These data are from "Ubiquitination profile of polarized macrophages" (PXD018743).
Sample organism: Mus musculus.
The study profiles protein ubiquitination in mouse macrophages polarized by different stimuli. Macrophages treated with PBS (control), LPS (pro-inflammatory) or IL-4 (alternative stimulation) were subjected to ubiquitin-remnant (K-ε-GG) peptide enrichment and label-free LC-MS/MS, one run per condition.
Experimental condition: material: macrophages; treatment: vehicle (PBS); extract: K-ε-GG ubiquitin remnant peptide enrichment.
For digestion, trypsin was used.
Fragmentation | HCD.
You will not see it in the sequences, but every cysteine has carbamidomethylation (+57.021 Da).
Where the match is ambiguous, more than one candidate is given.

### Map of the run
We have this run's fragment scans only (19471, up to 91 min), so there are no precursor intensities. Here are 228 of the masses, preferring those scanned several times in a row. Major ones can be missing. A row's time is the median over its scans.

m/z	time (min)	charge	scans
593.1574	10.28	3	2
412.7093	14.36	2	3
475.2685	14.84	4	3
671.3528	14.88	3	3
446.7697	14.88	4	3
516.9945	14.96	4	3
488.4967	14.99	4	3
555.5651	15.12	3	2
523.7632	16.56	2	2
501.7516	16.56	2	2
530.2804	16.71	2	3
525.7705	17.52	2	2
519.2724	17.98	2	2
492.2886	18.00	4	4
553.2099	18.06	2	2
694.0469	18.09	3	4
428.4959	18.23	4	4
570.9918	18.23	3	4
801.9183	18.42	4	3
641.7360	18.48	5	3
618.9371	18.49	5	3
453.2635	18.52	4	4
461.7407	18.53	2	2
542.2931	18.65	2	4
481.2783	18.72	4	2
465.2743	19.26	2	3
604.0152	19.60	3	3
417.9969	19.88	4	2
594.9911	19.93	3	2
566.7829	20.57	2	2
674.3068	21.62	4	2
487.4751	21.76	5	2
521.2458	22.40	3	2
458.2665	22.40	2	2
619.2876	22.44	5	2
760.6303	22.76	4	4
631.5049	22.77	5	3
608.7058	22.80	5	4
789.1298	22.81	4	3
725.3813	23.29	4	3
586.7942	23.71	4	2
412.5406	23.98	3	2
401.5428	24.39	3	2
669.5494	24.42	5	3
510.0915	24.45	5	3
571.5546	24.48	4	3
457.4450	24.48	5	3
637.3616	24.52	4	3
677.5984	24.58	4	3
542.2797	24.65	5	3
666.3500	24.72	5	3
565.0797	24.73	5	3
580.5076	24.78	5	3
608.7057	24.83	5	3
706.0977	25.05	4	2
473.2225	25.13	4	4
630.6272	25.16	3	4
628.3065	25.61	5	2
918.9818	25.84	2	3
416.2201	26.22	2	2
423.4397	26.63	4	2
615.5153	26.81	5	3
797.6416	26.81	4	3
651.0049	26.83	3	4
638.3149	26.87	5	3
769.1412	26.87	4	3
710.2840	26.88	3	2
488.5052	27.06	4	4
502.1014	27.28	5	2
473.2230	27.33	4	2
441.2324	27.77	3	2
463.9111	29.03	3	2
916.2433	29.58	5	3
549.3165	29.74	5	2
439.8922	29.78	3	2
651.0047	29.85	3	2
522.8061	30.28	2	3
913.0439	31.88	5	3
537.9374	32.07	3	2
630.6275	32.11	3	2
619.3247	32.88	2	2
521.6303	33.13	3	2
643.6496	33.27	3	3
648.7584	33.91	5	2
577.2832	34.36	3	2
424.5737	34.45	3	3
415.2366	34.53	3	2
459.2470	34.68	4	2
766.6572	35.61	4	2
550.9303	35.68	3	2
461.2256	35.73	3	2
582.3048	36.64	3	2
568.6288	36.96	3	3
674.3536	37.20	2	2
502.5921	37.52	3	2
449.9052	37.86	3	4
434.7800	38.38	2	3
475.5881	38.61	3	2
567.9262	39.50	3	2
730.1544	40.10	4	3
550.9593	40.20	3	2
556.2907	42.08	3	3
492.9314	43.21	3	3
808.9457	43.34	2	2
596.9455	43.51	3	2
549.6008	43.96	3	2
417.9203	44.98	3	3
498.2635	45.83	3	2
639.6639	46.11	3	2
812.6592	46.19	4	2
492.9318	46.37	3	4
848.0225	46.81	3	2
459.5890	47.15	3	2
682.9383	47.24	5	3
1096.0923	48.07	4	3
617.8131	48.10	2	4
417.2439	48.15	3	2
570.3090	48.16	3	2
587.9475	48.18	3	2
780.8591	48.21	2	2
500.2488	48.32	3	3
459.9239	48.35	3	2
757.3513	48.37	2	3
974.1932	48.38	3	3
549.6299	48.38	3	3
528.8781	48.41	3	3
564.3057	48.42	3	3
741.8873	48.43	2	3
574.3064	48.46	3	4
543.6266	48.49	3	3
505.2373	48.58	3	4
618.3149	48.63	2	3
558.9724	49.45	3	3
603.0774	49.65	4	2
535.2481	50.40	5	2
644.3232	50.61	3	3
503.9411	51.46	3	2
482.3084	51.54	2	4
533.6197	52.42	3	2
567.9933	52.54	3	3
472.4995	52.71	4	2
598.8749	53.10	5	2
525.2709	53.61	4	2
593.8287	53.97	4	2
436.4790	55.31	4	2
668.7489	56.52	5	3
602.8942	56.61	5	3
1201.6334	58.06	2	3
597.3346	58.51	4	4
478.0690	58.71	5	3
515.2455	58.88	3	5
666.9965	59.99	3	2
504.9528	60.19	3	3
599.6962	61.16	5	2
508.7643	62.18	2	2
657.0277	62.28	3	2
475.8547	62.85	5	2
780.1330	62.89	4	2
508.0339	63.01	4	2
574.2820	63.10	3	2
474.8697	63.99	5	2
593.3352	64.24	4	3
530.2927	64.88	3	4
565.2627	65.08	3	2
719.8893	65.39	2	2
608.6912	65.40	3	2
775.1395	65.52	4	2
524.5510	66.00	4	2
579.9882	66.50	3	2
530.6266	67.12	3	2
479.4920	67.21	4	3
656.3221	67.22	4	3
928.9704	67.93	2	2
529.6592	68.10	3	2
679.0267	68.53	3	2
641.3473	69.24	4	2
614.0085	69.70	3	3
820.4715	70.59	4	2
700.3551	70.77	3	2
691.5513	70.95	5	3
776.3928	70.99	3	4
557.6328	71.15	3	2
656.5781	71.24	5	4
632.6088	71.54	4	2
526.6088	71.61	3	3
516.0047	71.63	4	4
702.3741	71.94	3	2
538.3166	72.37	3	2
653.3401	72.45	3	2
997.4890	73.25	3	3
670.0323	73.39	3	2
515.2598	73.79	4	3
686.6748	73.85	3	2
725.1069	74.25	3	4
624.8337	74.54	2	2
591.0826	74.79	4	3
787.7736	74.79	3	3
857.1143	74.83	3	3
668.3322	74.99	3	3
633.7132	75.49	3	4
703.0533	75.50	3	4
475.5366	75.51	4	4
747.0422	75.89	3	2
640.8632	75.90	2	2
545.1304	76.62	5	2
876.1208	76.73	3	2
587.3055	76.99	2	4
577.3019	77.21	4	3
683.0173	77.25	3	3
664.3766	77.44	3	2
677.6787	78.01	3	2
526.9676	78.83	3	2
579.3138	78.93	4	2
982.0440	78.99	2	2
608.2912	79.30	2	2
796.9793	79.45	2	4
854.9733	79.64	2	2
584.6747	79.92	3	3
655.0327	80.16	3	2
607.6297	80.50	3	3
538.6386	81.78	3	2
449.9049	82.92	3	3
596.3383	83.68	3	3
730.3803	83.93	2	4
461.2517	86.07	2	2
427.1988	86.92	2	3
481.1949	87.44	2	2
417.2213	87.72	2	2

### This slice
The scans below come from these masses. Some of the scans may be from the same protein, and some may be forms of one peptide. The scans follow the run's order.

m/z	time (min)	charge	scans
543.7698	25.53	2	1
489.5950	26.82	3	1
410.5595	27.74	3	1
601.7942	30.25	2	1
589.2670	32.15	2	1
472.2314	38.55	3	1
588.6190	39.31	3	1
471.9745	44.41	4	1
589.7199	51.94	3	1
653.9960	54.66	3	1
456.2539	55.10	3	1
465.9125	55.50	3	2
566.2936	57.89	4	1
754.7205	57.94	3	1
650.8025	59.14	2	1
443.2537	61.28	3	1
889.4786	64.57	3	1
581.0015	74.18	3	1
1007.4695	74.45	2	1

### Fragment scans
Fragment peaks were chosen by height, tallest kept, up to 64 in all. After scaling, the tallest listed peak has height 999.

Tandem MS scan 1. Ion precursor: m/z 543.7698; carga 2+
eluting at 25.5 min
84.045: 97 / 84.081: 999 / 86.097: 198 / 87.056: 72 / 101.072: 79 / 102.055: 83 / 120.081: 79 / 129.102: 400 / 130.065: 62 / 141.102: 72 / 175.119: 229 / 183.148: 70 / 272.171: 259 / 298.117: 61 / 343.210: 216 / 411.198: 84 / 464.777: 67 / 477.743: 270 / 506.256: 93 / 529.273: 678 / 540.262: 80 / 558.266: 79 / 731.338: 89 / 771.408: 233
Putative peptide: EWK[+114.0429]GEAPR (very likely)
From: Inactive ubiquitin thioesterase OTULINL (Otulinl, Q3TVP5)
Peaks accounted for:
84.045: 97 <Imm-E-H2O> / 84.081: 999 <?> / 86.097: 198 <?> / 87.056: 72 <?> / 101.072: 79 <?> / 102.055: 83 <a1> / 120.081: 79 <?> / 129.102: 400 <?> / 130.065: 62 <?> / 141.102: 72 <?> / 175.119: 229 <y1> / 183.148: 70 <?> / 272.171: 259 <y2> / 298.117: 61 <b2-H2O> / 343.210: 216 <y3> / 411.198: 84 <?> / 464.777: 67 <?> / 477.743: 270 <?> / 506.256: 93 <?> / 529.273: 678 <y5> / 540.262: 80 <b3-H2O> / 558.266: 79 <b3> / 731.338: 89 <?> / 771.408: 233 <y6>

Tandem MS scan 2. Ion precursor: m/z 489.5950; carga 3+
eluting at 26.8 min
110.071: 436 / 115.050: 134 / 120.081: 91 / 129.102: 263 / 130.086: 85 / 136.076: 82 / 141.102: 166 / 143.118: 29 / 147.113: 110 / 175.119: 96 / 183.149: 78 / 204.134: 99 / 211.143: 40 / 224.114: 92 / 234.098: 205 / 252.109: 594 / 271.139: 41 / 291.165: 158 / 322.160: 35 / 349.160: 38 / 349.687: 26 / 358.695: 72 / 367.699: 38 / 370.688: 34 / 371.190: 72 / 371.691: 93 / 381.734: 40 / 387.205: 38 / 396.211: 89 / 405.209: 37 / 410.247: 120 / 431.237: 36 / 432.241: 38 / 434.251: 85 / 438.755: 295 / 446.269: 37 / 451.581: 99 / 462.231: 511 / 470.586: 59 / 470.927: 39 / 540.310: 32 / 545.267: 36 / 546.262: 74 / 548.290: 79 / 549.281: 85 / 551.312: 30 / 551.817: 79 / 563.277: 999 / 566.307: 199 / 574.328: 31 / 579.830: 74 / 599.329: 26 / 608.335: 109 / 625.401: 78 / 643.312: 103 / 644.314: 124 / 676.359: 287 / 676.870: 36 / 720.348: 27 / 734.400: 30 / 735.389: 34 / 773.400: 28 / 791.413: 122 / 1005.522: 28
Putative peptide: GGHPLSK[+114.0429]ITGNSGK (near certain)
From: Copper chaperone for superoxide dismutase (Ccs, Q9WU84)
Peaks accounted for:
110.071: 436 <Imm-H> / 115.050: 134 <b2> / 120.081: 91 <?> / 129.102: 263 <y1-H2O> / 130.086: 85 <y1-NH3> / 136.076: 82 <?> / 141.102: 166 <?> / 143.118: 29 <?> / 147.113: 110 <y1> / 175.119: 96 <?> / 183.149: 78 <PL-CO internal> / 204.134: 99 <y2> / 211.143: 40 <PL internal> / 224.114: 92 <a3> / 234.098: 205 <b3-H2O> / 252.109: 594 <b3> / 271.139: 41 <?> / 291.165: 158 <y3> / 322.160: 35 <?> / 349.160: 38 <b4> / 349.687: 26 <?> / 358.695: 72 <?> / 367.699: 38 <?> / 370.688: 34 <?> / 371.190: 72 <?> / 371.691: 93 <?> / 381.734: 40 <?> / 387.205: 38 <?> / 396.211: 89 <b7²⁺> / 405.209: 37 <y4> / 410.247: 120 <?> / 431.237: 36 <?> / 432.241: 38 <?> / 434.251: 85 <?> / 438.755: 295 <?> / 446.269: 37 <?> / 451.581: 99 <y12³⁺> / 462.231: 511 <y5> / 470.586: 59 <y13³⁺> / 470.927: 39 <?> / 540.310: 32 <PLSK[+114.0429] internal> / 545.267: 36 <y6-H2O> / 546.262: 74 <?> / 548.290: 79 <?> / 549.281: 85 <b6> / 551.312: 30 <?> / 551.817: 79 <?> / 563.277: 999 <y6> / 566.307: 199 <?> / 574.328: 31 <?> / 579.830: 74 <?> / 599.329: 26 <y11-H2O²⁺> / 608.335: 109 <y11²⁺> / 625.401: 78 <?> / 643.312: 103 <?> / 644.314: 124 <?> / 676.359: 287 <y7> / 676.870: 36 <y12²⁺> / 720.348: 27 <?> / 734.400: 30 <?> / 735.389: 34 <?> / 773.400: 28 <b7-H2O> / 791.413: 122 <b7> / 1005.522: 28 <y9>

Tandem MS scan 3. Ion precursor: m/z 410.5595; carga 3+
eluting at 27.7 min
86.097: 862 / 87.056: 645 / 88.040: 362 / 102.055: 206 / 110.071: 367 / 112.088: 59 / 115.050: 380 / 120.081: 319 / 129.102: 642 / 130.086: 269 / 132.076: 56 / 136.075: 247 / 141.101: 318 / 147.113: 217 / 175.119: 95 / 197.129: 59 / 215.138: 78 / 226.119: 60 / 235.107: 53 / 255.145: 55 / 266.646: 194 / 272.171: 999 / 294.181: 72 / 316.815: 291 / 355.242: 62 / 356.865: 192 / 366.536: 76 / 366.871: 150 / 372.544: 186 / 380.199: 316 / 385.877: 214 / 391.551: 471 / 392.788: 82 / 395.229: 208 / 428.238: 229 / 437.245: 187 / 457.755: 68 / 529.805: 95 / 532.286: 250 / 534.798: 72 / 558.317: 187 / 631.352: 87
Putative peptide: NK[+114.0429]EIVHTFK (near certain)
From: WD repeat domain 36 (Wdr36, Q3TAQ9)
Peaks accounted for:
86.097: 862 <Imm-L/I> / 87.056: 645 <a1> / 88.040: 362 <?> / 102.055: 206 <Imm-E> / 110.071: 367 <Imm-H> / 112.088: 59 <?> / 115.050: 380 <?> / 120.081: 319 <Imm-F> / 129.102: 642 <y1-H2O> / 130.086: 269 <y1-NH3> / 132.076: 56 <?> / 136.075: 247 <?> / 141.101: 318 <?> / 147.113: 217 <y1> / 175.119: 95 <?> / 197.129: 59 <?> / 215.138: 78 <?> / 226.119: 60 <?> / 235.107: 53 <b3-NH3²⁺> / 255.145: 55 <?> / 266.646: 194 <y4²⁺> / 272.171: 999 <?> / 294.181: 72 <y2> / 316.815: 291 <?> / 355.242: 62 <?> / 356.865: 192 <?> / 366.536: 76 <?> / 366.871: 150 <?> / 372.544: 186 <y8³⁺> / 380.199: 316 <?> / 385.877: 214 <?> / 391.551: 471 <?> / 392.788: 82 <?> / 395.229: 208 <y3> / 428.238: 229 <y7-H2O²⁺> / 437.245: 187 <y7²⁺> / 457.755: 68 <?> / 529.805: 95 <?> / 532.286: 250 <y4> / 534.798: 72 <?> / 558.317: 187 <y8²⁺> / 631.352: 87 <y5>

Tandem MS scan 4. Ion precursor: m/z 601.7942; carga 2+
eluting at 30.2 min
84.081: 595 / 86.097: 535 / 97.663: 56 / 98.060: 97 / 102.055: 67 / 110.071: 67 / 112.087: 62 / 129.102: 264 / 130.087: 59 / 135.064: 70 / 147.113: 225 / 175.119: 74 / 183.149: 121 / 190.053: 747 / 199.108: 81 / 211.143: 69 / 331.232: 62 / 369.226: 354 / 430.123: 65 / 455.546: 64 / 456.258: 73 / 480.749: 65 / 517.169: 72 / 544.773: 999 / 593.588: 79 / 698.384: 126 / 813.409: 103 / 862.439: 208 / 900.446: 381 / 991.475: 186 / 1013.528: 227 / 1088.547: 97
Putative peptide: [+42.0106]-M[+15.9949]ISDK[+114.0429]SPPR (near certain)
From: Natural resistance-associated macrophage protein 1 (Slc11a1, P41251)
Peaks accounted for:
84.081: 595 <?> / 86.097: 535 <Imm-L/I> / 97.663: 56 <?> / 98.060: 97 <?> / 102.055: 67 <?> / 110.071: 67 <?> / 112.087: 62 <Imm-R-NH3> / 129.102: 264 <?> / 130.087: 59 <?> / 135.064: 70 <?> / 147.113: 225 <?> / 175.119: 74 <y1> / 183.149: 121 <?> / 190.053: 747 <b1> / 199.108: 81 <?> / 211.143: 69 <?> / 331.232: 62 <?> / 369.226: 354 <y3> / 430.123: 65 <?> / 455.546: 64 <?> / 456.258: 73 <y4> / 480.749: 65 <?> / 517.169: 72 <?> / 544.773: 999 <?> / 593.588: 79 <?> / 698.384: 126 <y5> / 813.409: 103 <y6> / 862.439: 208 <?> / 900.446: 381 <y7> / 991.475: 186 <?> / 1013.528: 227 <y8> / 1088.547: 97 <?>

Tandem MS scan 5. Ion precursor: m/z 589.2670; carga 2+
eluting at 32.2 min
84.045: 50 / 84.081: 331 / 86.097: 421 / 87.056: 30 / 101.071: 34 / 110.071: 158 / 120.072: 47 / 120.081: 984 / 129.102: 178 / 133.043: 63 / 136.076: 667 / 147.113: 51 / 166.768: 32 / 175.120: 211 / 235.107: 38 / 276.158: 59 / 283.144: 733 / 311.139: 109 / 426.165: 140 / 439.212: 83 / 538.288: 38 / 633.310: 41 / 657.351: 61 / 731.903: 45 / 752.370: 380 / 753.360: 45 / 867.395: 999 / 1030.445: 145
Putative peptide: FYDYGK[+114.0429]DR (near certain)
From: Macrophage metalloelastase (Mmp12, P34960)
Peaks accounted for:
84.045: 50 <?> / 84.081: 331 <?> / 86.097: 421 <?> / 87.056: 30 <?> / 101.071: 34 <?> / 110.071: 158 <?> / 120.072: 47 <?> / 120.081: 984 <Imm-F> / 129.102: 178 <?> / 133.043: 63 <?> / 136.076: 667 <Imm-Y> / 147.113: 51 <?> / 166.768: 32 <?> / 175.120: 211 <y1> / 235.107: 38 <?> / 276.158: 59 <?> / 283.144: 733 <a2> / 311.139: 109 <b2> / 426.165: 140 <b3> / 439.212: 83 <?> / 538.288: 38 <?> / 633.310: 41 <?> / 657.351: 61 <?> / 731.903: 45 <?> / 752.370: 380 <y5> / 753.360: 45 <?> / 867.395: 999 <y6> / 1030.445: 145 <y7>

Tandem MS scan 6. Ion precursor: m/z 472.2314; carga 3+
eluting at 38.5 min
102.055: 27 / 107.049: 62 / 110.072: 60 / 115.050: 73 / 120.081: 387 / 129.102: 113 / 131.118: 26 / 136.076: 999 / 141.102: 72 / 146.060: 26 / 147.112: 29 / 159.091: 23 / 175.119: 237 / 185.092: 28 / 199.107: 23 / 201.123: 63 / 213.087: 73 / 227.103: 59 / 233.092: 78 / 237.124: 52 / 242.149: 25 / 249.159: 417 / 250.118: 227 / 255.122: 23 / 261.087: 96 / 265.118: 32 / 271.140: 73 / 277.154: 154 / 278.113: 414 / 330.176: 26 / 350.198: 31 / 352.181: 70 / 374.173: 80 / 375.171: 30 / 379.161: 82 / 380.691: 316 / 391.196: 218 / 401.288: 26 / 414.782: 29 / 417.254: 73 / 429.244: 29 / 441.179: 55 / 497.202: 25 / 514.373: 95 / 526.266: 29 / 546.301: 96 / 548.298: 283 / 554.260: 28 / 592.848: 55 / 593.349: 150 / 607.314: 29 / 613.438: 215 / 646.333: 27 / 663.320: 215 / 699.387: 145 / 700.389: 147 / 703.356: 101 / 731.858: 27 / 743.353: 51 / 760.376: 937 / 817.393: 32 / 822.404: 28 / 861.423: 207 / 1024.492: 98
Putative peptide: IYNYTPDMK[+114.0429]R (near certain)
From: Macrophage metalloelastase (Mmp12, P34960)
Peaks accounted for:
102.055: 27 <?> / 107.049: 62 <?> / 110.072: 60 <?> / 115.050: 73 <?> / 120.081: 387 <?> / 129.102: 113 <?> / 131.118: 26 <?> / 136.076: 999 <Imm-Y> / 141.102: 72 <?> / 146.060: 26 <?> / 147.112: 29 <?> / 159.091: 23 <?> / 175.119: 237 <y1> / 185.092: 28 <PD-CO internal> / 199.107: 23 <TP internal> / 201.123: 63 <?> / 213.087: 73 <PD internal> / 227.103: 59 <?> / 233.092: 78 <?> / 237.124: 52 <YT-CO internal> / 242.149: 25 <?> / 249.159: 417 <a2> / 250.118: 227 <YN-CO internal> / 255.122: 23 <?> / 261.087: 96 <?> / 265.118: 32 <YT internal> / 271.140: 73 <?> / 277.154: 154 <b2> / 278.113: 414 <YN internal> / 330.176: 26 <?> / 350.198: 31 <?> / 352.181: 70 <?> / 374.173: 80 <b3-NH3> / 375.171: 30 <?> / 379.161: 82 <NYT internal> / 380.691: 316 <y5²⁺> / 391.196: 218 <b3> / 401.288: 26 <?> / 414.782: 29 <?> / 417.254: 73 <y2> / 429.244: 29 <?> / 441.179: 55 <YNY internal> / 497.202: 25 <?> / 514.373: 95 <?> / 526.266: 29 <a4> / 546.301: 96 <?> / 548.298: 283 <y3> / 554.260: 28 <b4> / 592.848: 55 <?> / 593.349: 150 <?> / 607.314: 29 <?> / 613.438: 215 <?> / 646.333: 27 <?> / 663.320: 215 <y4> / 699.387: 145 <?> / 700.389: 147 <?> / 703.356: 101 <?> / 731.858: 27 <?> / 743.353: 51 <y5-NH3> / 760.376: 937 <y5> / 817.393: 32 <?> / 822.404: 28 <?> / 861.423: 207 <y6> / 1024.492: 98 <y7>

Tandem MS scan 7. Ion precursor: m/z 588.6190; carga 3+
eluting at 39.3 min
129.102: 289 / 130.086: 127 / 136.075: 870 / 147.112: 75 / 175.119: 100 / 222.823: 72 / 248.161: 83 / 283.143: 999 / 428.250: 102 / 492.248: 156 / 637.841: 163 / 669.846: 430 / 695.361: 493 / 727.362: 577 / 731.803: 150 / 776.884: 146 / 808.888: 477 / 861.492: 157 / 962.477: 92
Putative peptide: FYDYGK[+114.0429]DRIPM[+15.9949]TK (near certain)
From: Macrophage metalloelastase (Mmp12, P34960)
Peaks accounted for:
129.102: 289 <y1-H2O> / 130.086: 127 <y1-NH3> / 136.075: 870 <Imm-Y> / 147.112: 75 <y1> / 175.119: 100 <?> / 222.823: 72 <?> / 248.161: 83 <y2> / 283.143: 999 <a2> / 428.250: 102 <y4-CH4SO> / 492.248: 156 <y4> / 637.841: 163 <?> / 669.846: 430 <y10²⁺> / 695.361: 493 <y11-CH4SO²⁺> / 727.362: 577 <y11²⁺> / 731.803: 150 <?> / 776.884: 146 <?> / 808.888: 477 <y12²⁺> / 861.492: 157 <?> / 962.477: 92 <?>

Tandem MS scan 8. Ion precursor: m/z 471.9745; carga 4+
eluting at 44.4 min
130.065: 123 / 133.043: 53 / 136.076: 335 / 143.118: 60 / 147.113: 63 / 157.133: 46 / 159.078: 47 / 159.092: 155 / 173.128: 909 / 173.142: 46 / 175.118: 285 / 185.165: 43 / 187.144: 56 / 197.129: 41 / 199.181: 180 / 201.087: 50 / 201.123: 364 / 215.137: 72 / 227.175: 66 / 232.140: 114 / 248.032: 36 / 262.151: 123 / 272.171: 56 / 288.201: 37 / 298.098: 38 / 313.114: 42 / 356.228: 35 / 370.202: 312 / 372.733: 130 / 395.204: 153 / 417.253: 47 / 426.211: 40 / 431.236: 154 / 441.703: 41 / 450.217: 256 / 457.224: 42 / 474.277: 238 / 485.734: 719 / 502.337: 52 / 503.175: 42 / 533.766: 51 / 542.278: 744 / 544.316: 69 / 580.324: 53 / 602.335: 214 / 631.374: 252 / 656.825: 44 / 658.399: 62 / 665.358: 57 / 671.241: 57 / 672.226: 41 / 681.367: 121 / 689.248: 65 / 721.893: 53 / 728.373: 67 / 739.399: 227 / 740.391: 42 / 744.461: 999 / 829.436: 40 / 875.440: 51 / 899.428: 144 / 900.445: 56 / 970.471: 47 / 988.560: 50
Putative peptide: QSDWDGIIACHQGK[+114.0429]R (near certain)
From: WD repeat domain 36 (Wdr36, Q3TAQ9)
Peaks accounted for:
130.065: 123 <?> / 133.043: 53 <Imm-C(cam)> / 136.076: 335 <?> / 143.118: 60 <?> / 147.113: 63 <?> / 157.133: 46 <?> / 159.078: 47 <?> / 159.092: 155 <Imm-W> / 173.128: 909 <?> / 173.142: 46 <?> / 175.118: 285 <y1> / 185.165: 43 <?> / 187.144: 56 <?> / 197.129: 41 <?> / 199.181: 180 <?> / 201.087: 50 <?> / 201.123: 364 <?> / 215.137: 72 <?> / 227.175: 66 <?> / 232.140: 114 <?> / 248.032: 36 <?> / 262.151: 123 <?> / 272.171: 56 <?> / 288.201: 37 <?> / 298.098: 38 <?> / 313.114: 42 <b3-H2O> / 356.228: 35 <?> / 370.202: 312 <y5²⁺> / 372.733: 130 <?> / 395.204: 153 <?> / 417.253: 47 <y2> / 426.211: 40 <?> / 431.236: 154 <?> / 441.703: 41 <y6-NH3²⁺> / 450.217: 256 <y6²⁺> / 457.224: 42 <?> / 474.277: 238 <y3> / 485.734: 719 <y7²⁺> / 502.337: 52 <?> / 503.175: 42 <?> / 533.766: 51 <y8-NH3²⁺> / 542.278: 744 <y8²⁺> / 544.316: 69 <?> / 580.324: 53 <?> / 602.335: 214 <y4> / 631.374: 252 <?> / 656.825: 44 <?> / 658.399: 62 <?> / 665.358: 57 <?> / 671.241: 57 <b6-H2O> / 672.226: 41 <b6-NH3> / 681.367: 121 <?> / 689.248: 65 <b6> / 721.893: 53 <?> / 728.373: 67 <?> / 739.399: 227 <y5> / 740.391: 42 <?> / 744.461: 999 <?> / 829.436: 40 <?> / 875.440: 51 <?> / 899.428: 144 <y6> / 900.445: 56 <?> / 970.471: 47 <y7> / 988.560: 50 <?>

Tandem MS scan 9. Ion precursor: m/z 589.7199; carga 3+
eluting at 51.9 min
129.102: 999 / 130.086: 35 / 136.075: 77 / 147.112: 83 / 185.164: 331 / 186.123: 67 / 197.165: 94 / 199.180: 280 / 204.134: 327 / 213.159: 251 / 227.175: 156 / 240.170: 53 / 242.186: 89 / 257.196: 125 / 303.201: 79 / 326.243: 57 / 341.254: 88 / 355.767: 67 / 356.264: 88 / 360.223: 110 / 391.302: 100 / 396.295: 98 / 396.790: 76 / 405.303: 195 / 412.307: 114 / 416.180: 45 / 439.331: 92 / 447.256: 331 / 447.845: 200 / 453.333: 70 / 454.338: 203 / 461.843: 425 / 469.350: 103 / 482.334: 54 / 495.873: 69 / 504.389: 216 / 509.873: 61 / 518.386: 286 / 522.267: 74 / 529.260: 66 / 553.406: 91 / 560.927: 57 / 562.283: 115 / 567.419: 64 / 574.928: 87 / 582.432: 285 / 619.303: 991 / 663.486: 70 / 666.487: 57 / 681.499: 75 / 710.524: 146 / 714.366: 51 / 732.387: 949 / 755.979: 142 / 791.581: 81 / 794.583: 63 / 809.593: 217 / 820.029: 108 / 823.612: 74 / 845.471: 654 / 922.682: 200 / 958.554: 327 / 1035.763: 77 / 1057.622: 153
Putative peptide: KKVLLKVIILGDSGVGK (near certain)
From: Ras-related protein Rab-7a (Rab7a, P51150)
Peaks accounted for:
129.102: 999 <b2²⁺> / 130.086: 35 <y1-NH3> / 136.075: 77 <?> / 147.112: 83 <y1> / 185.164: 331 <VL-CO internal> / 186.123: 67 <y2-H2O> / 197.165: 94 <?> / 199.180: 280 <LL-CO internal> / 204.134: 327 <y2> / 213.159: 251 <VL internal> / 227.175: 156 <LL internal> / 240.170: 53 <b2-NH3> / 242.186: 89 <LK internal> / 257.196: 125 <b2> / 303.201: 79 <y3> / 326.243: 57 <VLL internal> / 341.254: 88 <KVL internal> / 355.767: 67 <b6²⁺> / 356.264: 88 <b3> / 360.223: 110 <y4> / 391.302: 100 <?> / 396.295: 98 <b7-H2O²⁺> / 396.790: 76 <b7-NH3²⁺> / 405.303: 195 <b7²⁺> / 412.307: 114 <?> / 416.180: 45 <?> / 439.331: 92 <?> / 447.256: 331 <y5> / 447.845: 200 <?> / 453.333: 70 <b8-NH3²⁺> / 454.338: 203 <KVLL internal> / 461.843: 425 <b8²⁺> / 469.350: 103 <b4> / 482.334: 54 <?> / 495.873: 69 <?> / 504.389: 216 <?> / 509.873: 61 <b9-NH3²⁺> / 518.386: 286 <b9²⁺> / 522.267: 74 <?> / 529.260: 66 <?> / 553.406: 91 <?> / 560.927: 57 <?> / 562.283: 115 <y6> / 567.419: 64 <?> / 574.928: 87 <b10²⁺> / 582.432: 285 <b5> / 619.303: 991 <y7> / 663.486: 70 <?> / 666.487: 57 <?> / 681.499: 75 <?> / 710.524: 146 <b6> / 714.366: 51 <?> / 732.387: 949 <y8> / 755.979: 142 <y15²⁺> / 791.581: 81 <b7-H2O> / 794.583: 63 <?> / 809.593: 217 <b7> / 820.029: 108 <y16²⁺> / 823.612: 74 <?> / 845.471: 654 <y9> / 922.682: 200 <b8> / 958.554: 327 <y10> / 1035.763: 77 <b9> / 1057.622: 153 <y11>

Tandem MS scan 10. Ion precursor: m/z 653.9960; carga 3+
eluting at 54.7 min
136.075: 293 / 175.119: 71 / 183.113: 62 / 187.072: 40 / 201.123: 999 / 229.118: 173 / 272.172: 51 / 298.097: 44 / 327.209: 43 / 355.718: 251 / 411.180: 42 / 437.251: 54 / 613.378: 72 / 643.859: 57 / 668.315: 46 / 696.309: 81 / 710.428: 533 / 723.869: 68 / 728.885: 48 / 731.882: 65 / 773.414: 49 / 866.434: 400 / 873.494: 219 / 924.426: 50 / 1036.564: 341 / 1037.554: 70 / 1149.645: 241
Putative peptide: DLGEVCHLYYPK[+114.0429]VPR (near certain)
From: Natural resistance-associated macrophage protein 1 (Slc11a1, P41251)
Peaks accounted for:
136.075: 293 <Imm-Y> / 175.119: 71 <y1> / 183.113: 62 <?> / 187.072: 40 <GE internal> / 201.123: 999 <a2> / 229.118: 173 <b2> / 272.172: 51 <y2> / 298.097: 44 <CH internal> / 327.209: 43 <?> / 355.718: 251 <y5²⁺> / 411.180: 42 <CHL internal> / 437.251: 54 <y6²⁺> / 613.378: 72 <y4> / 643.859: 57 <y9²⁺> / 668.315: 46 <?> / 696.309: 81 <?> / 710.428: 533 <y5> / 723.869: 68 <y10²⁺> / 728.885: 48 <?> / 731.882: 65 <?> / 773.414: 49 <?> / 866.434: 400 <y13²⁺> / 873.494: 219 <y6> / 924.426: 50 <b8> / 1036.564: 341 <y7> / 1037.554: 70 <?> / 1149.645: 241 <y8>

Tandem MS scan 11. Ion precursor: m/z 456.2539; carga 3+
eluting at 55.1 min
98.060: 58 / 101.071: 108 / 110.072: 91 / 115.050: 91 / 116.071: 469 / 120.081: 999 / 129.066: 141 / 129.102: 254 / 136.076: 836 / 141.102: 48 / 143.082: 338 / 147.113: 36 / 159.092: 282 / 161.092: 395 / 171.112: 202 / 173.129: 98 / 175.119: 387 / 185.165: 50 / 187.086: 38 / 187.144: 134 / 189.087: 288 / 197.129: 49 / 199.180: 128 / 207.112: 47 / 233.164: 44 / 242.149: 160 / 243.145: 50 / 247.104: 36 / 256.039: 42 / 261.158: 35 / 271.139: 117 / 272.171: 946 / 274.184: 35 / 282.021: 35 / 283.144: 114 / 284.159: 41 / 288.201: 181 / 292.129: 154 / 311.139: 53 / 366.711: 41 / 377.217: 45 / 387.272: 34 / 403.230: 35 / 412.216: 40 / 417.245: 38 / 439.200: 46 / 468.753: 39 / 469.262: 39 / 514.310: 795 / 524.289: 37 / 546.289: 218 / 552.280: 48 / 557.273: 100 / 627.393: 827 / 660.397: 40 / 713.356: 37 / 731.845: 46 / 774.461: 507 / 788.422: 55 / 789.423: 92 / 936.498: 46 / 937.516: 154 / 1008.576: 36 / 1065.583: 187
Putative peptide: STIGAYFLK[+114.0429]PR (near certain)
From: WD repeat domain 36 (Wdr36, Q3TAQ9)
Peaks accounted for:
98.060: 58 <?> / 101.071: 108 <GA-CO internal> / 110.072: 91 <?> / 115.050: 91 <?> / 116.071: 469 <?> / 120.081: 999 <Imm-F> / 129.066: 141 <GA internal> / 129.102: 254 <?> / 136.076: 836 <Imm-Y> / 141.102: 48 <?> / 143.082: 338 <?> / 147.113: 36 <?> / 159.092: 282 <?> / 161.092: 395 <a2> / 171.112: 202 <IG internal> / 173.129: 98 <?> / 175.119: 387 <y1> / 185.165: 50 <?> / 187.086: 38 <?> / 187.144: 134 <?> / 189.087: 288 <b2> / 197.129: 49 <?> / 199.180: 128 <?> / 207.112: 47 <?> / 233.164: 44 <FL-CO internal> / 242.149: 160 <IGA internal> / 243.145: 50 <?> / 247.104: 36 <?> / 256.039: 42 <?> / 261.158: 35 <FL internal> / 271.139: 117 <?> / 272.171: 946 <y2> / 274.184: 35 <?> / 282.021: 35 <?> / 283.144: 114 <YF-CO internal> / 284.159: 41 <b3-H2O> / 288.201: 181 <?> / 292.129: 154 <GAY internal> / 311.139: 53 <YF internal> / 366.711: 41 <?> / 377.217: 45 <?> / 387.272: 34 <?> / 403.230: 35 <?> / 412.216: 40 <b5-H2O> / 417.245: 38 <?> / 439.200: 46 <GAYF internal> / 468.753: 39 <?> / 469.262: 39 <y6²⁺> / 514.310: 795 <y3> / 524.289: 37 <?> / 546.289: 218 <?> / 552.280: 48 <?> / 557.273: 100 <?> / 627.393: 827 <y4> / 660.397: 40 <?> / 713.356: 37 <?> / 731.845: 46 <?> / 774.461: 507 <y5> / 788.422: 55 <?> / 789.423: 92 <?> / 936.498: 46 <?> / 937.516: 154 <y6> / 1008.576: 36 <?> / 1065.583: 187 <y8>

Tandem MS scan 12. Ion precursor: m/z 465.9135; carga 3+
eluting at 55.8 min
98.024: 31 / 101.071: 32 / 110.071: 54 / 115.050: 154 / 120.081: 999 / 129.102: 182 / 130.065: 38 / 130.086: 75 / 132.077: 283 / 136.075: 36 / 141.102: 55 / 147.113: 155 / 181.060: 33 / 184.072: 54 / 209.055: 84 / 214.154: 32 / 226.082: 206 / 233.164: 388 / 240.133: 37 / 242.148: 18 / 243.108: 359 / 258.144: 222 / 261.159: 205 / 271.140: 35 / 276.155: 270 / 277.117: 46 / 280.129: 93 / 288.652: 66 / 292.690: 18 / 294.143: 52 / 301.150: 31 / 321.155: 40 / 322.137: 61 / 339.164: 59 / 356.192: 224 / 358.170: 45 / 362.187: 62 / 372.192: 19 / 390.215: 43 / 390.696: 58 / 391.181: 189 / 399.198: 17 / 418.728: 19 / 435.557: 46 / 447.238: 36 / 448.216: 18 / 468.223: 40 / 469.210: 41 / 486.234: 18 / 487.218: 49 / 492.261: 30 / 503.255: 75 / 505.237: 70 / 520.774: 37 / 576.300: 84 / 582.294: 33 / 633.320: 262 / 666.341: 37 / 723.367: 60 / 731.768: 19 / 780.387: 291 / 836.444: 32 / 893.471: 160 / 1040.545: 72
Putative peptide: NQLFLFK[+114.0429]DEK (near certain)
From: Macrophage metalloelastase (Mmp12, P34960)
Peaks accounted for:
98.024: 31 <?> / 101.071: 32 <Imm-Q> / 110.071: 54 <?> / 115.050: 154 <?> / 120.081: 999 <Imm-F> / 129.102: 182 <y1-H2O> / 130.065: 38 <?> / 130.086: 75 <y1-NH3> / 132.077: 283 <?> / 136.075: 36 <?> / 141.102: 55 <?> / 147.113: 155 <y1> / 181.060: 33 <?> / 184.072: 54 <?> / 209.055: 84 <?> / 214.154: 32 <QL-CO internal> / 226.082: 206 <b2-NH3> / 233.164: 388 <LF-CO internal> / 240.133: 37 <?> / 242.148: 18 <QL internal> / 243.108: 359 <b2> / 258.144: 222 <y2-H2O> / 261.159: 205 <LF internal> / 271.140: 35 <?> / 276.155: 270 <y2> / 277.117: 46 <?> / 280.129: 93 <?> / 288.652: 66 <?> / 292.690: 18 <?> / 294.143: 52 <?> / 301.150: 31 <?> / 321.155: 40 <?> / 322.137: 61 <?> / 339.164: 59 <b3-NH3> / 356.192: 224 <b3> / 358.170: 45 <K[+114.0429]D internal> / 362.187: 62 <?> / 372.192: 19 <?> / 390.215: 43 <FK[+114.0429] internal> / 390.696: 58 <y5²⁺> / 391.181: 189 <y3> / 399.198: 17 <?> / 418.728: 19 <?> / 435.557: 46 <?> / 447.238: 36 <y6²⁺> / 448.216: 18 <?> / 468.223: 40 <?> / 469.210: 41 <?> / 486.234: 18 <b4-NH3> / 487.218: 49 <?> / 492.261: 30 <?> / 503.255: 75 <b4> / 505.237: 70 <FK[+114.0429]D internal> / 520.774: 37 <y7²⁺> / 576.300: 84 <?> / 582.294: 33 <?> / 633.320: 262 <y4> / 666.341: 37 <?> / 723.367: 60 <?> / 731.768: 19 <?> / 780.387: 291 <y5> / 836.444: 32 <?> / 893.471: 160 <y6> / 1040.545: 72 <y7>

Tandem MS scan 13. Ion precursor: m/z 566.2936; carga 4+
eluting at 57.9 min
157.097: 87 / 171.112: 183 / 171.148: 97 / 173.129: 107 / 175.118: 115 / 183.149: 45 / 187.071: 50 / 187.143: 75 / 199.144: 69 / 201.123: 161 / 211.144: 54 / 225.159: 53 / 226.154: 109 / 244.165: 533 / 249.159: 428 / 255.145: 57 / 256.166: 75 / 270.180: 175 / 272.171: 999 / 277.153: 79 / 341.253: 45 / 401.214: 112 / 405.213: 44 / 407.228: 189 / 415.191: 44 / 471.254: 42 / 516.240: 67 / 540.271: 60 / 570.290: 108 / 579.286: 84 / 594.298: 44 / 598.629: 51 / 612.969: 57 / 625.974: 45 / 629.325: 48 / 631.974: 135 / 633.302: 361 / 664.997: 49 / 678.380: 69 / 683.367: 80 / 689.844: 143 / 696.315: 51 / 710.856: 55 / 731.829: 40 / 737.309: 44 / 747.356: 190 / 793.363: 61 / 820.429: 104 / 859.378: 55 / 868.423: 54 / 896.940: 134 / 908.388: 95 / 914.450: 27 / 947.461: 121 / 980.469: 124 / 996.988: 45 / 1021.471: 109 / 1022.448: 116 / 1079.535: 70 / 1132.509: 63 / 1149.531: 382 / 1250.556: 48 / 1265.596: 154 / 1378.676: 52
Putative peptide: LGVVTGK[+114.0429]DLGEVCHLYYPK (near certain)
From: Natural resistance-associated macrophage protein 1 (Slc11a1, P41251)
Peaks accounted for:
157.097: 87 <GV internal> / 171.112: 183 <b2> / 171.148: 97 <VV-CO internal> / 173.129: 107 <VT-CO internal> / 175.118: 115 <?> / 183.149: 45 <?> / 187.071: 50 <GE internal> / 187.143: 75 <?> / 199.144: 69 <VV internal> / 201.123: 161 <VT internal> / 211.144: 54 <?> / 225.159: 53 <?> / 226.154: 109 <y2-H2O> / 244.165: 533 <y2> / 249.159: 428 <LY-CO internal> / 255.145: 57 <?> / 256.166: 75 <GVV internal> / 270.180: 175 <b3> / 272.171: 999 <?> / 277.153: 79 <LY internal> / 341.253: 45 <?> / 401.214: 112 <TGK[+114.0429] internal> / 405.213: 44 <?> / 407.228: 189 <y3> / 415.191: 44 <GK[+114.0429]D internal> / 471.254: 42 <K[+114.0429]DL internal> / 516.240: 67 <TGK[+114.0429]D internal> / 540.271: 60 <y8²⁺> / 570.290: 108 <y4> / 579.286: 84 <y13³⁺> / 594.298: 44 <?> / 598.629: 51 <?> / 612.969: 57 <?> / 625.974: 45 <?> / 629.325: 48 <?> / 631.974: 135 <y15³⁺> / 633.302: 361 <y10²⁺> / 664.997: 49 <y16³⁺> / 678.380: 69 <?> / 683.367: 80 <y5> / 689.844: 143 <y11²⁺> / 696.315: 51 <?> / 710.856: 55 <?> / 731.829: 40 <?> / 737.309: 44 <?> / 747.356: 190 <y12²⁺> / 793.363: 61 <?> / 820.429: 104 <y6> / 859.378: 55 <?> / 868.423: 54 <y13²⁺> / 896.940: 134 <y14²⁺> / 908.388: 95 <?> / 914.450: 27 <?> / 947.461: 121 <y15²⁺> / 980.469: 124 <y7> / 996.988: 45 <y16²⁺> / 1021.471: 109 <?> / 1022.448: 116 <?> / 1079.535: 70 <y8> / 1132.509: 63 <?> / 1149.531: 382 <?> / 1250.556: 48 <?> / 1265.596: 154 <y10> / 1378.676: 52 <y11>

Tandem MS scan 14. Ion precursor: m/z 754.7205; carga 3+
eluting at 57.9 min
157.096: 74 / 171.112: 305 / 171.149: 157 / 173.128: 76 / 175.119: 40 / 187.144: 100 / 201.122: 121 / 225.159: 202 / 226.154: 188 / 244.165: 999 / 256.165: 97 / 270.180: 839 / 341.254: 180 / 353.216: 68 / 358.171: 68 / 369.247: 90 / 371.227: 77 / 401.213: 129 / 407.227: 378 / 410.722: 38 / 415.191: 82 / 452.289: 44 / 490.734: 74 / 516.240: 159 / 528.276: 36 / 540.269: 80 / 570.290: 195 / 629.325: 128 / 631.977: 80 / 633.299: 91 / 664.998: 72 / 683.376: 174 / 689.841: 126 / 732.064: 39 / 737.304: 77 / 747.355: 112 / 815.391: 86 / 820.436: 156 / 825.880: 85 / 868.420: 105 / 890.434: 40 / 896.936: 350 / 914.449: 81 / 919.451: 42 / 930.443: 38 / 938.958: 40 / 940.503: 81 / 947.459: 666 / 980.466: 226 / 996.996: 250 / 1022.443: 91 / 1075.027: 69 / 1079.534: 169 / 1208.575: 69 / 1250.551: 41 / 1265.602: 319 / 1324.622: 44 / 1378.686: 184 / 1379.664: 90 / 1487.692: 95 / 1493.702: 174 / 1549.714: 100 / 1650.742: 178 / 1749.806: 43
The same neutral mass as scan 13, in a different charge state and at about the same time. Shared peaks include scan 13's y11, y11²⁺, y12²⁺, y13²⁺, y14²⁺, y15²⁺, y16²⁺ and y16³⁺.
Putative peptide: LGVVTGK[+114.0429]DLGEVCHLYYPK (very likely)
From: Natural resistance-associated macrophage protein 1 (Slc11a1, P41251)
Peaks accounted for:
157.096: 74 <GV internal> / 171.112: 305 <b2> / 171.149: 157 <?> / 173.128: 76 <VT-CO internal> / 175.119: 40 <?> / 187.144: 100 <?> / 201.122: 121 <VT internal> / 225.159: 202 <?> / 226.154: 188 <y2-H2O> / 244.165: 999 <y2> / 256.165: 97 <GVV internal> / 270.180: 839 <b3> / 341.254: 180 <a4> / 353.216: 68 <?> / 358.171: 68 <K[+114.0429]D internal> / 369.247: 90 <b4> / 371.227: 77 <?> / 401.213: 129 <TGK[+114.0429] internal> / 407.227: 378 <y3> / 410.722: 38 <y6²⁺> / 415.191: 82 <GK[+114.0429]D internal> / 452.289: 44 <b5-H2O> / 490.734: 74 <y7²⁺> / 516.240: 159 <TGK[+114.0429]D internal> / 528.276: 36 <GK[+114.0429]DL internal> / 540.269: 80 <y8²⁺> / 570.290: 195 <y4> / 629.325: 128 <?> / 631.977: 80 <?> / 633.299: 91 <y10²⁺> / 664.998: 72 <y16³⁺> / 683.376: 174 <y5> / 689.841: 126 <y11²⁺> / 732.064: 39 <?> / 737.304: 77 <?> / 747.355: 112 <y12²⁺> / 815.391: 86 <?> / 820.436: 156 <y6> / 825.880: 85 <?> / 868.420: 105 <y13²⁺> / 890.434: 40 <?> / 896.936: 350 <y14²⁺> / 914.449: 81 <?> / 919.451: 42 <b16-H2O²⁺> / 930.443: 38 <?> / 938.958: 40 <y15-NH3²⁺> / 940.503: 81 <?> / 947.459: 666 <y15²⁺> / 980.466: 226 <y7> / 996.996: 250 <y16²⁺> / 1022.443: 91 <?> / 1075.027: 69 <y18²⁺> / 1079.534: 169 <y8> / 1208.575: 69 <y9> / 1250.551: 41 <?> / 1265.602: 319 <y10> / 1324.622: 44 <?> / 1378.686: 184 <y11> / 1379.664: 90 <?> / 1487.692: 95 <?> / 1493.702: 174 <y12> / 1549.714: 100 <?> / 1650.742: 178 <?> / 1749.806: 43 <?>

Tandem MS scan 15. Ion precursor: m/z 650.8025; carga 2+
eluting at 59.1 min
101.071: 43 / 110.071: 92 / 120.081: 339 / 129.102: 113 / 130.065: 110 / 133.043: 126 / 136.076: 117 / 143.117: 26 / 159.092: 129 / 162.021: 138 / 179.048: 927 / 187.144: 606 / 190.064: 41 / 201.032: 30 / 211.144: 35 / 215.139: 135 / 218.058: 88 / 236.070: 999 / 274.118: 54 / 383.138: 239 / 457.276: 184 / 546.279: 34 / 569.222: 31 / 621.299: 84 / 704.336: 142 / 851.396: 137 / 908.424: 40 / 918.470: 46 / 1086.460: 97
Putative peptide: TLK[+114.0429]STSWFGC (near certain)
From: Macrophage metalloelastase (Mmp12, P34960)
Peaks accounted for:
101.071: 43 <?> / 110.071: 92 <?> / 120.081: 339 <Imm-F> / 129.102: 113 <?> / 130.065: 110 <?> / 133.043: 126 <Imm-C(cam)> / 136.076: 117 <?> / 143.117: 26 <?> / 159.092: 129 <Imm-W> / 162.021: 138 <?> / 179.048: 927 <y1> / 187.144: 606 <a2> / 190.064: 41 <?> / 201.032: 30 <?> / 211.144: 35 <?> / 215.139: 135 <b2> / 218.058: 88 <y2-H2O> / 236.070: 999 <y2> / 274.118: 54 <SW internal> / 383.138: 239 <y3> / 457.276: 184 <b3> / 546.279: 34 <?> / 569.222: 31 <y4> / 621.299: 84 <?> / 704.336: 142 <?> / 851.396: 137 <?> / 908.424: 40 <?> / 918.470: 46 <b7> / 1086.460: 97 <y8>

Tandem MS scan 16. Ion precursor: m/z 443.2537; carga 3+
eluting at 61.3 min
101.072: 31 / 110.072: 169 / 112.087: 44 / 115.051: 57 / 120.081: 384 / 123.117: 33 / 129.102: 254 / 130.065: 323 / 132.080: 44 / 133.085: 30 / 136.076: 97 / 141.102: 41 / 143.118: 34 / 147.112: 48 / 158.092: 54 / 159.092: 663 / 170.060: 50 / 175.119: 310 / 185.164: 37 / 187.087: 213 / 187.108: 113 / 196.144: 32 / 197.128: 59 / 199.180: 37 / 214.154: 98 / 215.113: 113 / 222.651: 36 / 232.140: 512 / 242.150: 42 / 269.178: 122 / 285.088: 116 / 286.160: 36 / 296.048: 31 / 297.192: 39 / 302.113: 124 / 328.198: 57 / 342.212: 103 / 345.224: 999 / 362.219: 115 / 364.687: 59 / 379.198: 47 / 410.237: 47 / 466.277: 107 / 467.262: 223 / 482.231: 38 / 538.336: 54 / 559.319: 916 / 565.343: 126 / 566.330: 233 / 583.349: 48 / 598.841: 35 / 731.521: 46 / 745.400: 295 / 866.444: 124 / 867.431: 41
Putative peptide: QLK[+114.0429]VWDVIGR (near certain)
From: Copper chaperone for superoxide dismutase (Ccs, Q9WU84)
Peaks accounted for:
101.072: 31 <a1> / 110.072: 169 <?> / 112.087: 44 <Imm-R-NH3> / 115.051: 57 <?> / 120.081: 384 <?> / 123.117: 33 <?> / 129.102: 254 <?> / 130.065: 323 <?> / 132.080: 44 <?> / 133.085: 30 <?> / 136.076: 97 <?> / 141.102: 41 <?> / 143.118: 34 <?> / 147.112: 48 <?> / 158.092: 54 <y1-NH3> / 159.092: 663 <Imm-W> / 170.060: 50 <?> / 175.119: 310 <y1> / 185.164: 37 <?> / 187.087: 213 <?> / 187.108: 113 <?> / 196.144: 32 <?> / 197.128: 59 <?> / 199.180: 37 <?> / 214.154: 98 <a2> / 215.113: 113 <y2-NH3> / 222.651: 36 <y4²⁺> / 232.140: 512 <y2> / 242.150: 42 <b2> / 269.178: 122 <?> / 285.088: 116 <?> / 286.160: 36 <?> / 296.048: 31 <?> / 297.192: 39 <?> / 302.113: 124 <WD internal> / 328.198: 57 <y3-NH3> / 342.212: 103 <K[+114.0429]V internal> / 345.224: 999 <y3> / 362.219: 115 <?> / 364.687: 59 <y6-NH3²⁺> / 379.198: 47 <?> / 410.237: 47 <?> / 466.277: 107 <b3-H2O> / 467.262: 223 <b3-NH3> / 482.231: 38 <?> / 538.336: 54 <?> / 559.319: 916 <y5> / 565.343: 126 <b4-H2O> / 566.330: 233 <b4-NH3> / 583.349: 48 <?> / 598.841: 35 <?> / 731.521: 46 <?> / 745.400: 295 <y6> / 866.444: 124 <b6-H2O> / 867.431: 41 <b6-NH3>

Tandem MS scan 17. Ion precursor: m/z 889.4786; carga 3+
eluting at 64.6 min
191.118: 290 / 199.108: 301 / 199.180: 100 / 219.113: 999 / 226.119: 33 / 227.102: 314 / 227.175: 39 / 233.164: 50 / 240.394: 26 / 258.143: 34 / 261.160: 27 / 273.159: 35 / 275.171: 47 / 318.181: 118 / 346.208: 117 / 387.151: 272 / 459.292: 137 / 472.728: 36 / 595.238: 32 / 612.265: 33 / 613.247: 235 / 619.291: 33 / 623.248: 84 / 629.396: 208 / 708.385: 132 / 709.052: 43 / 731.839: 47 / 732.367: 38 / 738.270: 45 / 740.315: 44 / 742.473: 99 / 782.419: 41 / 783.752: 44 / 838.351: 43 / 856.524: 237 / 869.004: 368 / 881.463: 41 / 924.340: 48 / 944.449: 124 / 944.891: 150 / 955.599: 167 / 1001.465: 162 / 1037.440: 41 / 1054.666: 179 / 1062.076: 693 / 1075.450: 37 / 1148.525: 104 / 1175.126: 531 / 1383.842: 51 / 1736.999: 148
Putative peptide: FAVPEPSSDPQQSK[+114.0429]VVNLGILAQK (near certain)
From: WD repeat domain 36 (Wdr36, Q3TAQ9)
Peaks accounted for:
191.118: 290 <a2> / 199.108: 301 <PE-CO internal> / 199.180: 100 <IL-CO internal> / 219.113: 999 <b2> / 226.119: 33 <PQ internal> / 227.102: 314 <PE internal> / 227.175: 39 <IL internal> / 233.164: 50 <?> / 240.394: 26 <?> / 258.143: 34 <y2-NH3> / 261.160: 27 <?> / 273.159: 35 <?> / 275.171: 47 <y2> / 318.181: 118 <b3> / 346.208: 117 <y3> / 387.151: 272 <PSSD internal> / 459.292: 137 <y4> / 472.728: 36 <?> / 595.238: 32 <?> / 612.265: 33 <PSSDPQ internal> / 613.247: 235 <PEPSSD internal> / 619.291: 33 <?> / 623.248: 84 <?> / 629.396: 208 <y6> / 708.385: 132 <?> / 709.052: 43 <?> / 731.839: 47 <?> / 732.367: 38 <?> / 738.270: 45 <?> / 740.315: 44 <?> / 742.473: 99 <?> / 782.419: 41 <PQQSK[+114.0429]V internal> / 783.752: 44 <y21³⁺> / 838.351: 43 <?> / 856.524: 237 <y8> / 869.004: 368 <y15²⁺> / 881.463: 41 <?> / 924.340: 48 <?> / 944.449: 124 <?> / 944.891: 150 <?> / 955.599: 167 <y9> / 1001.465: 162 <?> / 1037.440: 41 <?> / 1054.666: 179 <y10> / 1062.076: 693 <y19²⁺> / 1075.450: 37 <?> / 1148.525: 104 <?> / 1175.126: 531 <y21²⁺> / 1383.842: 51 <y12> / 1736.999: 148 <y15>

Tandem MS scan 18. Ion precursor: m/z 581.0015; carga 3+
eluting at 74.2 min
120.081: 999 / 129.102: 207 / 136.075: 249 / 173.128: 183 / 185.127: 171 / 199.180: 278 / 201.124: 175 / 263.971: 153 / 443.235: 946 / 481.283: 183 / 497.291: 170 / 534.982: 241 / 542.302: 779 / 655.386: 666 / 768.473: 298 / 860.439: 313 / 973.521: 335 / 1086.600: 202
Putative peptide: FW[+31.9898]RPQLLLLVGNPR (long shot)
From: Solute carrier family 12 member 9 (Slc12a9, Q99MR3), if the peptide is right
Peaks accounted for:
120.081: 999 <Imm-F> / 129.102: 207 <?> / 136.075: 249 <?> / 173.128: 183 <?> / 185.127: 171 <?> / 199.180: 278 <?> / 201.124: 175 <?> / 263.971: 153 <?> / 443.235: 946 <y4> / 481.283: 183 <?> / 497.291: 170 <?> / 534.982: 241 <?> / 542.302: 779 <y5> / 655.386: 666 <y6> / 768.473: 298 <y7> / 860.439: 313 <b6> / 973.521: 335 <b7> / 1086.600: 202 <b8>

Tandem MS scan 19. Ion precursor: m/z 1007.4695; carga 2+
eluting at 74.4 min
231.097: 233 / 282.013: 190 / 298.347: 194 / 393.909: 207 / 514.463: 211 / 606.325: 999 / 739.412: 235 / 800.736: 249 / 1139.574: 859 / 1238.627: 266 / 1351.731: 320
Putative peptide: GADCCVLVFDVTAPNTFK (toss-up)
From: Ras-related protein Rab-7a (Rab7a, P51150), if the peptide is right
Peaks accounted for:
231.097: 233 <?> / 282.013: 190 <?> / 298.347: 194 <?> / 393.909: 207 <?> / 514.463: 211 <?> / 606.325: 999 <y5> / 739.412: 235 <?> / 800.736: 249 <?> / 1139.574: 859 <y10> / 1238.627: 266 <y11> / 1351.731: 320 <y12>

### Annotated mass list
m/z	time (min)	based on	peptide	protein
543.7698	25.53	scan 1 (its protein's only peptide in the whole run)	EWK[+114.0429]GEAPR	Otulinl (rests on one peptide)
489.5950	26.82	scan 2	GGHPLSK[+114.0429]ITGNSGK	Ccs
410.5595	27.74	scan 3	NK[+114.0429]EIVHTFK	Wdr36
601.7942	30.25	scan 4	[+42.0106]-M[+15.9949]ISDK[+114.0429]SPPR	Slc11a1
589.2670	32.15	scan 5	FYDYGK[+114.0429]DR	Mmp12
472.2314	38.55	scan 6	IYNYTPDMK[+114.0429]R	Mmp12
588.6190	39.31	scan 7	FYDYGK[+114.0429]DRIPM[+15.9949]TK	Mmp12
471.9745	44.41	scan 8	QSDWDGIIACHQGK[+114.0429]R	Wdr36
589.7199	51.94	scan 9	KKVLLKVIILGDSGVGK	Rab7a
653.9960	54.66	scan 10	DLGEVCHLYYPK[+114.0429]VPR	Slc11a1
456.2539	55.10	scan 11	STIGAYFLK[+114.0429]PR	Wdr36
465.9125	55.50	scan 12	NQLFLFK[+114.0429]DEK	Mmp12
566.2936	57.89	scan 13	LGVVTGK[+114.0429]DLGEVCHLYYPK	Slc11a1
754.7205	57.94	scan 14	LGVVTGK[+114.0429]DLGEVCHLYYPK	Slc11a1
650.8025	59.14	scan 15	TLK[+114.0429]STSWFGC	Mmp12
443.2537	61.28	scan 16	QLK[+114.0429]VWDVIGR	Ccs
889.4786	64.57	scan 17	FAVPEPSSDPQQSK[+114.0429]VVNLGILAQK	Wdr36
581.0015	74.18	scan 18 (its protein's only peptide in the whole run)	FW[+31.9898]RPQLLLLVGNPR (only a guess)	Slc12a9, if the peptide is right (rests on one peptide)
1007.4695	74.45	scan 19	GADCCVLVFDVTAPNTFK (uncertain)	Rab7a, if the peptide is right

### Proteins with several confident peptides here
- Scans 2 and 16: 2 peptides of Copper chaperone for superoxide dismutase (Ccs, Q9WU84). These scans cover residues 187-196 and 210-223 of its 274 residues.
- Scans 3, 8, 11 and 17: 4 peptides of WD repeat domain 36 (Wdr36, Q3TAQ9). These scans cover residues 98-106, 401-415, 425-435 and 749-772 of its 899 residues.
- Scans 4, 10, 13 and 14: 3 peptides of Natural resistance-associated macrophage protein 1 (Slc11a1, P41251). These scans cover residues 1-9 and 110-131 of its 548 residues.
- Scans 5, 6, 7, 12 and 15: 5 peptides of Macrophage metalloelastase (Mmp12, P34960). These scans cover residues 44-56, 122-131, 346-355 and 464-473 of its 473 residues.